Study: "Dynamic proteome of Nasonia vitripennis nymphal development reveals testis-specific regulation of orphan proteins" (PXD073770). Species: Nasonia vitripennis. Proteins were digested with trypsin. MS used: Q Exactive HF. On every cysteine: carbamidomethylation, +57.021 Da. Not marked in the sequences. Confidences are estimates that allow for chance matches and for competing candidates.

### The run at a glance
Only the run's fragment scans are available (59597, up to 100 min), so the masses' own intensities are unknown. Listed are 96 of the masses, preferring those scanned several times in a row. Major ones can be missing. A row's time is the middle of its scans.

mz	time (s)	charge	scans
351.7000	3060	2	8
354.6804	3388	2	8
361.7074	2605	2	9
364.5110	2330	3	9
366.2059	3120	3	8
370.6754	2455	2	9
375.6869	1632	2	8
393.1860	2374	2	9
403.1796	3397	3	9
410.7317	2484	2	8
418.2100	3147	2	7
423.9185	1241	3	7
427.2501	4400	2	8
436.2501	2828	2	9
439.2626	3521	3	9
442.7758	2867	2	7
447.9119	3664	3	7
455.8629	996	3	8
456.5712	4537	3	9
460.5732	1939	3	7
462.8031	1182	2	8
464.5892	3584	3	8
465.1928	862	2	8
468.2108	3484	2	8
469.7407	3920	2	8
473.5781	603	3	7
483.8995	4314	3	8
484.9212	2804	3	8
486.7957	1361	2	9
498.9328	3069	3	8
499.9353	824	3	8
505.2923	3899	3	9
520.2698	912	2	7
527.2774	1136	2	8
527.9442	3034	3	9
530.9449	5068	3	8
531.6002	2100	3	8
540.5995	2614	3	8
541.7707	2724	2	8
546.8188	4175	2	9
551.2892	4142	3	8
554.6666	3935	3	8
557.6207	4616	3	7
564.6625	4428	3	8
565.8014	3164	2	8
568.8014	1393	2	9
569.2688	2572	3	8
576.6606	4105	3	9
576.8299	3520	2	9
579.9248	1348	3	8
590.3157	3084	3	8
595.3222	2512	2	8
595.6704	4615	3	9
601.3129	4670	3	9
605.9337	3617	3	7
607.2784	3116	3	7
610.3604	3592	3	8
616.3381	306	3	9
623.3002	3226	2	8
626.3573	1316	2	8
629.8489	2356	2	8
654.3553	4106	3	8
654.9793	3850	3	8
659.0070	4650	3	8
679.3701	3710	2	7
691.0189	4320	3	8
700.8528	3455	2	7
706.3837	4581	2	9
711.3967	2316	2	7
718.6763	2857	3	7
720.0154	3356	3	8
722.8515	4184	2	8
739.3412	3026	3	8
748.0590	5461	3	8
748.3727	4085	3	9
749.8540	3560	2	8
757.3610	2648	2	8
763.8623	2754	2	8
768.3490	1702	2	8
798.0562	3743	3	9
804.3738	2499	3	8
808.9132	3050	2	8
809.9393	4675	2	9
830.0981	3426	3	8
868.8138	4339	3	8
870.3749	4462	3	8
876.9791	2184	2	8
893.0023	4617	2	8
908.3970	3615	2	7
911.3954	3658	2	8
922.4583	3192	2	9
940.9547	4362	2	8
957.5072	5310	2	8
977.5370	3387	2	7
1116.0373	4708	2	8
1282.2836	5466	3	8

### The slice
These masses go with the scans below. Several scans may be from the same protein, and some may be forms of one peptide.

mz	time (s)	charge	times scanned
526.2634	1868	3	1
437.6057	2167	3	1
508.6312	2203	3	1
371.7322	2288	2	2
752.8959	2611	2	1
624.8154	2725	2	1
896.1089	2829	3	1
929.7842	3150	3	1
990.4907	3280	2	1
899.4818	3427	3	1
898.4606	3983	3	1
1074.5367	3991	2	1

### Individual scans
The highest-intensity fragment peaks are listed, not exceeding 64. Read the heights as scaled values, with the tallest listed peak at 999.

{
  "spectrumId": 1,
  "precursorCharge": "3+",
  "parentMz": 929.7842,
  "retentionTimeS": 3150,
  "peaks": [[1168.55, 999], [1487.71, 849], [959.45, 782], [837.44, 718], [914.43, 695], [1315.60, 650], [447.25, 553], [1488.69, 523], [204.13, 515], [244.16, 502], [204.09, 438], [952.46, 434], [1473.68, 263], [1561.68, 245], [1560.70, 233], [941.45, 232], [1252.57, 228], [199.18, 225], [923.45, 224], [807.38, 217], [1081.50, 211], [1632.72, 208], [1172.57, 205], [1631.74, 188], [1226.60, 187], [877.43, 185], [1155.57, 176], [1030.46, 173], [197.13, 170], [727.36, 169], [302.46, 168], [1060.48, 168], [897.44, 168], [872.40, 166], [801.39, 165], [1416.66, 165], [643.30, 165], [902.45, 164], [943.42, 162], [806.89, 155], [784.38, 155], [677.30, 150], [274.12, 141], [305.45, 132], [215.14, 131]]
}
Fragment ions:
y2 +GK	204.13
y4 +KD	447.25
y8	837.44
y9 +D	952.46
y10 +E	1081.50
y11 +S	1168.55
y12 +F	1315.60
y13 +T	1416.66
y14 +G	1473.68
y15 +S	1560.70
y16 +A	1631.74
y18^2 +PV	914.43
b7	801.39
b9 +GT	959.45
b11 +PV	1155.57
b12 +A	1226.60
y16-H2O^2	807.38
b9-H2O	941.45
b15-H2O^2	727.36
precursor-H2O^3	923.45
int(PV)	197.13
int(IC)	274.12
Call: GLICNKDGTPVASGTFSEDGSFVKDGK at M+1 (prob. 99%)

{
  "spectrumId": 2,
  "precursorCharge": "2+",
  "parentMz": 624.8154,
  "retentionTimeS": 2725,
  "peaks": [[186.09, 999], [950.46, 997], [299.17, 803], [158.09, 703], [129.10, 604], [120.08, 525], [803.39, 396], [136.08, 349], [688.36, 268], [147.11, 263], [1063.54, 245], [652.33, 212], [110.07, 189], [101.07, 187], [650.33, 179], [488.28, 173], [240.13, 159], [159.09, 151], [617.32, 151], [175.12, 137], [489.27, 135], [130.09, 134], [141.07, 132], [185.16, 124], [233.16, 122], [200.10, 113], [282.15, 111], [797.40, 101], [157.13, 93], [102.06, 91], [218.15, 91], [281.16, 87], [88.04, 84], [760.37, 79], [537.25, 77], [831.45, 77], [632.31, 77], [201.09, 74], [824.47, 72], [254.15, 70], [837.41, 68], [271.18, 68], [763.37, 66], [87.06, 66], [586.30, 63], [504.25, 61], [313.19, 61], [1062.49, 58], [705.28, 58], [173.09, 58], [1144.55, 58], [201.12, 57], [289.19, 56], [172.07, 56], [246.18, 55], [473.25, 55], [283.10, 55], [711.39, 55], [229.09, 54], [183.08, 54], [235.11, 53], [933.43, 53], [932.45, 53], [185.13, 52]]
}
Fragment ions:
y1 +K	147.11
y2 +V	246.18
y5 +GNA	488.28
y6 +E	617.32
y7 +A	688.36
y8 +D	803.39
y9 +F	950.46
y10 +I	1063.54
b2 +NA	186.09
b3 +I	299.17
b6 +FDA	632.31
y1-H2O	129.10
y1-NH3	130.09
y9-H2O	932.45
y9-NH3	933.43
b3-H2O	281.16
b3-NH3	282.15
a1	87.06
a2	158.09
a3	271.18
int(AI-CO)	157.13
int(GN)	172.07
int(AE-CO)	173.09
int(AE-H2O)	183.08
int(AI)	185.13
int(AE)	201.09
immonium D	88.04
immonium E	102.06
immonium F	120.08
Call: NAIFDAEGNAVK (prob. 99%)

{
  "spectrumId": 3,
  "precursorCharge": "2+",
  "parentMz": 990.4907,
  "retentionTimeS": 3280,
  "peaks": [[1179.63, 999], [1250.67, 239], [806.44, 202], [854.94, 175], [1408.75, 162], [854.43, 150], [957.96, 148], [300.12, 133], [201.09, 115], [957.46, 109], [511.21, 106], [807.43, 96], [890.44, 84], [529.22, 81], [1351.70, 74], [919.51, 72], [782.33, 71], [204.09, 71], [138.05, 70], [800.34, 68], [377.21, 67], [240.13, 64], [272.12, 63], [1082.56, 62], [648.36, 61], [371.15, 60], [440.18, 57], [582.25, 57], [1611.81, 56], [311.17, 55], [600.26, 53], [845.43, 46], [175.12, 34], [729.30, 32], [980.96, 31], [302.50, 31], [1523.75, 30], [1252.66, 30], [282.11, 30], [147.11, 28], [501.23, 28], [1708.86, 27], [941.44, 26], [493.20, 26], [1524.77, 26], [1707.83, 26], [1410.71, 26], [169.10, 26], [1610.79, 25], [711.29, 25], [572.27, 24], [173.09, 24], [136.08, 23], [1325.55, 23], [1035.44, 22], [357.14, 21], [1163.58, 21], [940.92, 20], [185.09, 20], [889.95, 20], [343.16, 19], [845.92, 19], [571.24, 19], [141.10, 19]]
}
Fragment ions:
y1 +R	175.12
y3 +TT	377.21
y6 +TAV	648.36
y8 +SA	806.44
y9 +I	919.51
y11 +PY	1179.63
y12 +A	1250.67
y13 +T	1351.70
y14 +G	1408.75
y15 +D	1523.75
y16 +S	1610.79
y17 +P	1707.83
y17^2	854.43
y18^2 +A	889.95
b2 +AE	201.09
b3 +A	272.12
b6 +PSD	571.24
b8 +GT	729.30
b9 +A	800.34
y17-H2O^2	845.43
y17-NH3^2	845.92
b8-H2O	711.29
b9-H2O	782.33
a2	173.09
int(AP-CO)	141.10
int(AP)	169.10
int(PS)	185.09
int(PSD-H2O)	282.11
int(PSD)	300.12
int(PSDG)	357.14
int(APSD)	371.15
int(PSDGTA)	529.22
immonium Y	136.08
y17^2 iso1	854.94
y18^2 iso1	890.44
y16 iso1	1611.81
Call: AEAPSDGTAPYISATAVTTR at M+1 (prob. 99%)

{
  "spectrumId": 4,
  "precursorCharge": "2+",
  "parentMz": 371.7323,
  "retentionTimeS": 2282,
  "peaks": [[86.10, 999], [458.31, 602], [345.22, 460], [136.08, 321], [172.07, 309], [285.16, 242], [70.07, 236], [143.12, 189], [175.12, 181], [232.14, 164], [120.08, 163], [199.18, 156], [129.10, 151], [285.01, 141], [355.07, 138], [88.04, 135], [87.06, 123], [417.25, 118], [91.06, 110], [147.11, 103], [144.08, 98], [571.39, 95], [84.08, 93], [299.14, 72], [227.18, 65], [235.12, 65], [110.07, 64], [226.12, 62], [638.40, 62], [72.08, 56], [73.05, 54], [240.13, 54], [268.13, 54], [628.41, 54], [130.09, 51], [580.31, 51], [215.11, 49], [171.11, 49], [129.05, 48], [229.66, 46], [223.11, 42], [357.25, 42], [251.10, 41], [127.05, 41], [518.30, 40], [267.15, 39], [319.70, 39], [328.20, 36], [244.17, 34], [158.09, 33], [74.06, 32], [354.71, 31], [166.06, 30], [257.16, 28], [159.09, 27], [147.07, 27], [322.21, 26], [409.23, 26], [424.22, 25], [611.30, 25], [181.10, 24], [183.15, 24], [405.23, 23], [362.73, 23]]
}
Fragment ions:
y1 +R	175.12
y2 +G	232.14
y3 +I	345.22
y4 +I	458.31
y4^2	229.66
y5 +L	571.39
y6 +G	628.41
b2 +NG	172.07
b3 +L	285.16
y1-NH3	158.09
y2-NH3	215.11
y3-NH3	328.20
b3-H2O	267.15
b3-NH3	268.13
a1	87.06
a2	144.08
a3	257.16
precursor-H2O^2	362.73
int(GL-CO)	143.12
int(GL)	171.11
int(LI-CO)	199.18
int(LI)	227.18
immonium L/I	86.10
Call: NGLIIGR (prob. 99%)

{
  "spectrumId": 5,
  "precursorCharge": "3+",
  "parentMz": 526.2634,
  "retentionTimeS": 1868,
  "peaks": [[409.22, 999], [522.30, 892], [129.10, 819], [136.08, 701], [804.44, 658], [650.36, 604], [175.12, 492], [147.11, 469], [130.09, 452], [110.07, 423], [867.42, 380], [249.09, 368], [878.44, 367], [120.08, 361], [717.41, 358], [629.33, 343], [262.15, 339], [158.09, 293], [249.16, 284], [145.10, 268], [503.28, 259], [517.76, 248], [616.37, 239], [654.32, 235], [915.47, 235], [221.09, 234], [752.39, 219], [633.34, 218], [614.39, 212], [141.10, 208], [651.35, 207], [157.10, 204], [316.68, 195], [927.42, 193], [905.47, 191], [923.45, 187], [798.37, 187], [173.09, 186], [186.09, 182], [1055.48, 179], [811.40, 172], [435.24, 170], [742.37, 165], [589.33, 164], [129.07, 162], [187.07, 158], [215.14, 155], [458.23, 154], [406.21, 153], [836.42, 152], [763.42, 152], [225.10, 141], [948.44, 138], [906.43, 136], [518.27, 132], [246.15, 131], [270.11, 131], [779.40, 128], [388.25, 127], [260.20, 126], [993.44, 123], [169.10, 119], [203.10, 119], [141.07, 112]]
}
Fragment ions:
y1 +R	175.12
y2 +S	262.15
y3 +F	409.22
y4 +L	522.30
y5 +Q	650.36
y6 +E	779.40
y7 +G	836.42
y8 +S	923.45
b2 +TT	203.10
b6	654.32
b8 +SG	798.37
b9 +E	927.42
b10 +Q	1055.48
y1-NH3	158.09
y5-NH3	633.34
y5-H2O^2	316.68
y8-NH3	906.43
immonium H	110.07
immonium F	120.08
Call: TTSHVQSGEQLFSR (prob. 99%)

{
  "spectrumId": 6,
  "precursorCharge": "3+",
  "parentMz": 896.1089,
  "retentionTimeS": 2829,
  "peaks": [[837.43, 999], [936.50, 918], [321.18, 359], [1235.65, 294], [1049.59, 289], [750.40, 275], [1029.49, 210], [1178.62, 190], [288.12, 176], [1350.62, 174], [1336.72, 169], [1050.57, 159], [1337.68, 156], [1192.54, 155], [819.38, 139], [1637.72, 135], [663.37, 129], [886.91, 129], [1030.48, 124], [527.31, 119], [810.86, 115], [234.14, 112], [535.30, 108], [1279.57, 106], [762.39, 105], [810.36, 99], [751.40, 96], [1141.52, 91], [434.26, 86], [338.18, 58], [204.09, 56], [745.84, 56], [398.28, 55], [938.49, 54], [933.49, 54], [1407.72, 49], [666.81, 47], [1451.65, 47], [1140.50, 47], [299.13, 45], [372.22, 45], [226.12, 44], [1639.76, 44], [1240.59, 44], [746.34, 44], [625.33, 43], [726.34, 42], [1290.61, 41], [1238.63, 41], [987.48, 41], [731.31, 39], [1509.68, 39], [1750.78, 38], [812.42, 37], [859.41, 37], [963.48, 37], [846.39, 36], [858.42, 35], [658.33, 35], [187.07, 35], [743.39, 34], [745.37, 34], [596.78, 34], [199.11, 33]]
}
Fragment ions:
y2 +SK	234.14
y3 +S	321.18
y4 +I	434.26
y5 +T	535.30
y6 +Q	663.37
y7 +S	750.40
y8 +S	837.43
y9 +V	936.50
y10 +I	1049.59
y11 +E	1178.62
y12 +G	1235.65
y14 +AT	1407.72
b4	398.28
b5 +E	527.31
b7 +SE	743.39
b8 +D	858.42
b10 +GN	1029.49
b11 +Y	1192.54
b11^2	596.78
b12 +S	1279.57
b13 +A	1350.62
b14 +T	1451.65
b14^2	726.34
b16 +GE	1637.72
b16^2	819.38
b17 +I	1750.78
b13-H2O^2	666.81
b15-H2O^2	745.84
b15-NH3^2	746.34
b16-H2O^2	810.36
b16-NH3^2	810.86
int(GE)	187.07
int(TGE)	288.12
Call: KVAVESEDGNYSATGEIVSSQTISSK (prob. 99%)

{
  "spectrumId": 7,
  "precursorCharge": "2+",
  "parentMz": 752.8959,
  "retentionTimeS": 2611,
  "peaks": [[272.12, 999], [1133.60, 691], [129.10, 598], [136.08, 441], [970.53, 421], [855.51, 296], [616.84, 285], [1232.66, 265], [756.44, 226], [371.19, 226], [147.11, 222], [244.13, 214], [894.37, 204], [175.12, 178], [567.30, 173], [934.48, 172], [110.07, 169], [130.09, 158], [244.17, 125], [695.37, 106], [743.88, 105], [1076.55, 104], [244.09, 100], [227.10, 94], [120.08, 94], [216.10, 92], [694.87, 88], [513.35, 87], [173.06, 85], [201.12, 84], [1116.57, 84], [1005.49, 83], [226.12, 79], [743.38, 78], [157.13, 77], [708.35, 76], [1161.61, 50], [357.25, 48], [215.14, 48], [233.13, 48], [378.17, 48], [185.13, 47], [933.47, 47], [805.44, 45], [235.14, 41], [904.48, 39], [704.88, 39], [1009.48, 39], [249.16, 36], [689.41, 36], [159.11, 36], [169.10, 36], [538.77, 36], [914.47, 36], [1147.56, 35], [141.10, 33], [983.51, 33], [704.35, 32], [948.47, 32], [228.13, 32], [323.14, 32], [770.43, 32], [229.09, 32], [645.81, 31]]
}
Fragment ions:
y1 +K	147.11
y3 +PL	357.25
y4 +R	513.35
y6 +NE	756.44
y7 +V	855.51
y8 +D	970.53
y9 +Y	1133.60
y9^2	567.30
y10 +V	1232.66
y10^2	616.84
y12^2 +GV	694.87
b2 +DG	173.06
b3 +V	272.12
b4 +V	371.19
y1-H2O	129.10
y1-NH3	130.09
y9-NH3	1116.57
a3	244.13
precursor-H2O^2	743.38
precursor-NH3^2	743.88
int(NE-CO)	216.10
int(NE)	244.09
int(VYD)	378.17
immonium Y	136.08
y12^2 iso1	695.37
Call: DGVVYDVNERPLK at M+1 (prob. 99%)

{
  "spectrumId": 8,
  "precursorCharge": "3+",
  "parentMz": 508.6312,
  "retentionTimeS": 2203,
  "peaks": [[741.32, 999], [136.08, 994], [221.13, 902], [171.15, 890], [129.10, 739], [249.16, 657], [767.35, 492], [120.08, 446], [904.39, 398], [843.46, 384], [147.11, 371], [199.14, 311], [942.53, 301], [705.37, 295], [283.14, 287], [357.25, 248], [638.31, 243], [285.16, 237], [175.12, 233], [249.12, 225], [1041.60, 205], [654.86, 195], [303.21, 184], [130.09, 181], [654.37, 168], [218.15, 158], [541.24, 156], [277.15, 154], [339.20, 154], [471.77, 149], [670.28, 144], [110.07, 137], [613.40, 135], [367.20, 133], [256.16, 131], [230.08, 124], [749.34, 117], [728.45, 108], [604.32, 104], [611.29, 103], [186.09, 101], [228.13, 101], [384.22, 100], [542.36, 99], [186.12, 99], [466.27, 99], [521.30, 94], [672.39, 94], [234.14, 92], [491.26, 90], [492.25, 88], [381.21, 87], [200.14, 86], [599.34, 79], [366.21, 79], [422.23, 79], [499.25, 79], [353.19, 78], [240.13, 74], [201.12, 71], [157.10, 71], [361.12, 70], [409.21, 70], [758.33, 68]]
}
Fragment ions:
y1 +K	147.11
y3 +PL	357.25
y5 +GK	542.36
y6 +A	613.40
y8 +DD	843.46
y8^2	422.23
y9 +V	942.53
y9^2	471.77
y10 +V	1041.60
y10^2	521.30
y12^2 +GV	599.34
b2 +VV	199.14
b4 +QG	384.22
y1-H2O	129.10
y1-NH3	130.09
y13-H2O^2	654.37
y13-NH3^2	654.86
b4-H2O	366.21
b4-NH3	367.20
b5-NH3	466.27
a2	171.15
int(GVV)	256.16
int(VQG)	285.16
Call: VVQGVVVDDAGKPLK (prob. 99%)

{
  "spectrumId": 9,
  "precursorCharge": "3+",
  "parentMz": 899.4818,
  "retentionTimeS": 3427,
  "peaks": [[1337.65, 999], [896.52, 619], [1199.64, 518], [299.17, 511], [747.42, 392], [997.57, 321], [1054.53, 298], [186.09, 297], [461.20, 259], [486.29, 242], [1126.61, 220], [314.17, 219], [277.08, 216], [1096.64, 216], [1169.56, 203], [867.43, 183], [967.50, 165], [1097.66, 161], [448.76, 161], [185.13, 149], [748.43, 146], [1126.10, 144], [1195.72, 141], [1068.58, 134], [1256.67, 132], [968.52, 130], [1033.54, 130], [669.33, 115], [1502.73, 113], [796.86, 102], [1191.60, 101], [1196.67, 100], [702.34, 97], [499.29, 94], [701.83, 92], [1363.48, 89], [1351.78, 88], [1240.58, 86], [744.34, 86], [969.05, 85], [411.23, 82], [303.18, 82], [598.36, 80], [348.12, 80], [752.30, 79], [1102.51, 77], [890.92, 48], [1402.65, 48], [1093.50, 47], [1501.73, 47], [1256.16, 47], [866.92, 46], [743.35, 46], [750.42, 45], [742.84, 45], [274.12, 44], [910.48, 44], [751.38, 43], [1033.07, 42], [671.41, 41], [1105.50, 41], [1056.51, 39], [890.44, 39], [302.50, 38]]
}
Fragment ions:
y4	486.29
y6 +GK	671.41
y8 +PQ	896.52
y8^2	448.76
y9 +T	997.57
y9^2	499.29
y10 +V	1096.64
y11 +V	1195.72
y11^2	598.36
y13 +GV	1351.78
y20^2	1033.07
y21^2 +A	1068.58
y22^2 +D	1126.10
y23^2 +F	1199.64
y24^2 +I	1256.16
b2 +NA	186.09
b3 +I	299.17
b11	1102.51
b14 +KDG	1402.65
b14^2	701.83
b15 +V	1501.73
b15^2	751.38
b7-H2O	743.35
b15-NH3^2	742.84
int(AI)	185.13
int(PQGK)	411.23
b14^2 iso1	702.34
y22^2 iso1	1126.61
y24^2 iso1	1256.67
Call: NAIFDAEGNAVKDGVVVTPQGKPLEK (prob. 99%)

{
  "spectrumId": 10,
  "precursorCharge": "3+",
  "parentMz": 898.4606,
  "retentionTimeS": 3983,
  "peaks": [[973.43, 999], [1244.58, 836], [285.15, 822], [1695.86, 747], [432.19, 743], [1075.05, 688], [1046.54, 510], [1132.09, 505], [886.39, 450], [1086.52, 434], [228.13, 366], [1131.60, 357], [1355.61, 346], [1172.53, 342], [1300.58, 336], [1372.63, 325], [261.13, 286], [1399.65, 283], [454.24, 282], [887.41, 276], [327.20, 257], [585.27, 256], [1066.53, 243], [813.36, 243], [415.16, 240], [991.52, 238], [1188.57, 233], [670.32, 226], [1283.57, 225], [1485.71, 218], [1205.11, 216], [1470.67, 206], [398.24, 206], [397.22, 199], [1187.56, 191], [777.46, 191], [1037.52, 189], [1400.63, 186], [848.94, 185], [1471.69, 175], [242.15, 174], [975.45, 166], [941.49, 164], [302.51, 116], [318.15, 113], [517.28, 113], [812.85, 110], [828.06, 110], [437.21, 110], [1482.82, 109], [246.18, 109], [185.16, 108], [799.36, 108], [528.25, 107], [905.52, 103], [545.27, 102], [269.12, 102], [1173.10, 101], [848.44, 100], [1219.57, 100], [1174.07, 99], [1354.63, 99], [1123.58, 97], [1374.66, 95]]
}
Fragment ions:
y2 +VK	246.18
y5 +TCY	670.32
y6 +E	799.36
y7 +S	886.39
y8 +S	973.43
y9 +L	1086.52
y10 +T	1187.56
y11 +G	1244.58
y12 +Q	1372.63
y13 +L	1485.71
y15 +PL	1695.86
y15^2	848.44
y19^2	1046.54
y20^2 +G	1075.05
y21^2 +L	1131.60
y22^2 +M[Oxidation]	1205.11
b3 +NGL	285.15
b4 +M[Oxidation]	432.19
b5 +L	545.27
y12-H2O	1354.63
y12-NH3	1355.61
y19-H2O^2	1037.52
y20-NH3^2	1066.53
b4-NH3	415.16
b5-NH3	528.25
b6-NH3	585.27
a5	517.28
int(LQ)	242.15
int(LM[Oxidation])	261.13
int(GPN)	269.12
int(GLM[Oxidation])	318.15
int(PNGK)	397.22
y15^2 iso1	848.94
y10 iso1	1188.57
Call: NGLM[Oxidation]LGPNGKPLLQGTLSSETCYVK (prob. 99%)

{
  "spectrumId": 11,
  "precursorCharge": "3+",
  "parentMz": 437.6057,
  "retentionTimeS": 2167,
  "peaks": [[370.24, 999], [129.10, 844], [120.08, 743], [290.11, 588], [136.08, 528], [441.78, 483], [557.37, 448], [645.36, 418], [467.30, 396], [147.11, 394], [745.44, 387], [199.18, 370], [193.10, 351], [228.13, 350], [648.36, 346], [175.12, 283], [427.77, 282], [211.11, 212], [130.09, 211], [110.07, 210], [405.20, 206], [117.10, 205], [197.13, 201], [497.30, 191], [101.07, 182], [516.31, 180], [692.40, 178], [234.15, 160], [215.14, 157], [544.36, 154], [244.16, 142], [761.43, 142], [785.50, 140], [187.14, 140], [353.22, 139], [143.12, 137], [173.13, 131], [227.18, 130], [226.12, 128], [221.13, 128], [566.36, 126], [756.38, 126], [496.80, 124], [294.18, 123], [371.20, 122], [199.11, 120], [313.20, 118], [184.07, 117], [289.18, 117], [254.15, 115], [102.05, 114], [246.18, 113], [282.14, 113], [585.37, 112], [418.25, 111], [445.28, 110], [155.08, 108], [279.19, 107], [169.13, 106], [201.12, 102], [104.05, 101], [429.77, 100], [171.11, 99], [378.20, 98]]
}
Fragment ions:
y1 +K	147.11
y2 +V	246.18
y5 +PTI	557.37
y5^2	279.19
y7 +ST	745.44
b4	370.24
b5 +P	467.30
b5^2	234.15
b6 +V	566.36
y1-H2O	129.10
y1-NH3	130.09
b3-NH3	254.15
b4-NH3	353.22
Call: KAAVPVSTPTIVK (prob. 99%)

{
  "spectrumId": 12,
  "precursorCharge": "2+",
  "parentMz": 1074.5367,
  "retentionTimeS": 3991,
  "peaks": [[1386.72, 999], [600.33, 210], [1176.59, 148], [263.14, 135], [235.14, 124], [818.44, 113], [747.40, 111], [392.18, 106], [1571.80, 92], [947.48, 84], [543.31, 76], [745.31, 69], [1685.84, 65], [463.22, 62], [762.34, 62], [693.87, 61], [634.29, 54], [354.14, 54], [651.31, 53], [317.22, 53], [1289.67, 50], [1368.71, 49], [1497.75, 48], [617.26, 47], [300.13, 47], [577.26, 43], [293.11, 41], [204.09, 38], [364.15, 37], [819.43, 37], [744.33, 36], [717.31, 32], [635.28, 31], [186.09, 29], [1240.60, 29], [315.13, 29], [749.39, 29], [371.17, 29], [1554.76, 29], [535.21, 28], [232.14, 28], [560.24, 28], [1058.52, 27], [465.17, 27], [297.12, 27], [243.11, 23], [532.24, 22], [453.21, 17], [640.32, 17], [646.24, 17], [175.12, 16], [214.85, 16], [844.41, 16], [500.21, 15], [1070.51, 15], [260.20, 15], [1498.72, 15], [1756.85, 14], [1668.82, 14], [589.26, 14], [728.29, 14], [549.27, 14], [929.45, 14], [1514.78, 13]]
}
Fragment ions:
y2 +LK	260.20
y3 +G	317.22
y5 +PE	543.31
y6 +G	600.33
y7 +F	747.40
y8 +A	818.44
y9 +E	947.48
y11 +TQ	1176.59
y12 +L	1289.67
y13 +P	1386.72
y13^2	693.87
y14 +Q	1514.78
y15 +G	1571.80
y16 +N	1685.84
b2 +VY	263.14
b3 +E	392.18
b4 +A	463.22
b5 +N	577.26
b7 +GQ	762.34
y10-NH3	1058.52
y13-H2O	1368.71
y14-NH3	1497.75
y16-NH3	1668.82
b5-NH3	560.24
b6-NH3	617.26
b7-H2O	744.33
b7-NH3	745.31
a2	235.14
a5	549.27
int(AN)	186.09
int(ANG)	243.11
int(YE)	293.11
int(EAN-H2O)	297.12
int(EAN)	315.13
int(YEA)	364.15
int(ANGQ)	371.17
Call: VYEANGQPLTQEAFGPEGLK (prob. 99%)

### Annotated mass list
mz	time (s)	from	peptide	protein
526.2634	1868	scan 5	TTSHVQSGEQLFSR	Moesin/ezrin/radixin homolog 1 (A0A7M7LKP3)
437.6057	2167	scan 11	KAAVPVSTPTIVK	Moesin/ezrin/radixin homolog 1 (A0A7M7LKP3)
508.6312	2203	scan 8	VVQGVVVDDAGKPLK	Moesin/ezrin/radixin homolog 1 (A0A7M7LKP3)
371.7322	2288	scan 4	NGLIIGR	Moesin/ezrin/radixin homolog 1 (A0A7M7LKP3)
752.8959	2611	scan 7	DGVVYDVNERPLK at M+1	Moesin/ezrin/radixin homolog 1 (A0A7M7LKP3)
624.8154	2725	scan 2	NAIFDAEGNAVK	Moesin/ezrin/radixin homolog 1 (A0A7M7LKP3)
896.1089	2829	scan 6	KVAVESEDGNYSATGEIVSSQTISSK	Moesin/ezrin/radixin homolog 1 (A0A7M7LKP3)
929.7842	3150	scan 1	GLICNKDGTPVASGTFSEDGSFVKDGK at M+1	Moesin/ezrin/radixin homolog 1 (A0A7M7LKP3)
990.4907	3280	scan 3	AEAPSDGTAPYISATAVTTR at M+1	Moesin/ezrin/radixin homolog 1 (A0A7M7LKP3)
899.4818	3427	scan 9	NAIFDAEGNAVKDGVVVTPQGKPLEK	Moesin/ezrin/radixin homolog 1 (A0A7M7LKP3)
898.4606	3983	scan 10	NGLM[Oxidation]LGPNGKPLLQGTLSSETCYVK	Moesin/ezrin/radixin homolog 1 (A0A7M7LKP3)
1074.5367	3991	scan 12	VYEANGQPLTQEAFGPEGLK	Moesin/ezrin/radixin homolog 1 (A0A7M7LKP3)

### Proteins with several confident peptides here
- Scans 1, 2, 3, 4, 5, 6, 7, 8, 9, 10, 11 and 12: 12 peptides of Moesin/ezrin/radixin homolog 1 (A0A7M7LKP3). These scans cover residues 1296-1302, 1346-1358, 1521-1545, 1549-1609, 1622-1648, 1706-1718, 1760-1779, 1823-1836 and 1904-1929 of its 1996 residues.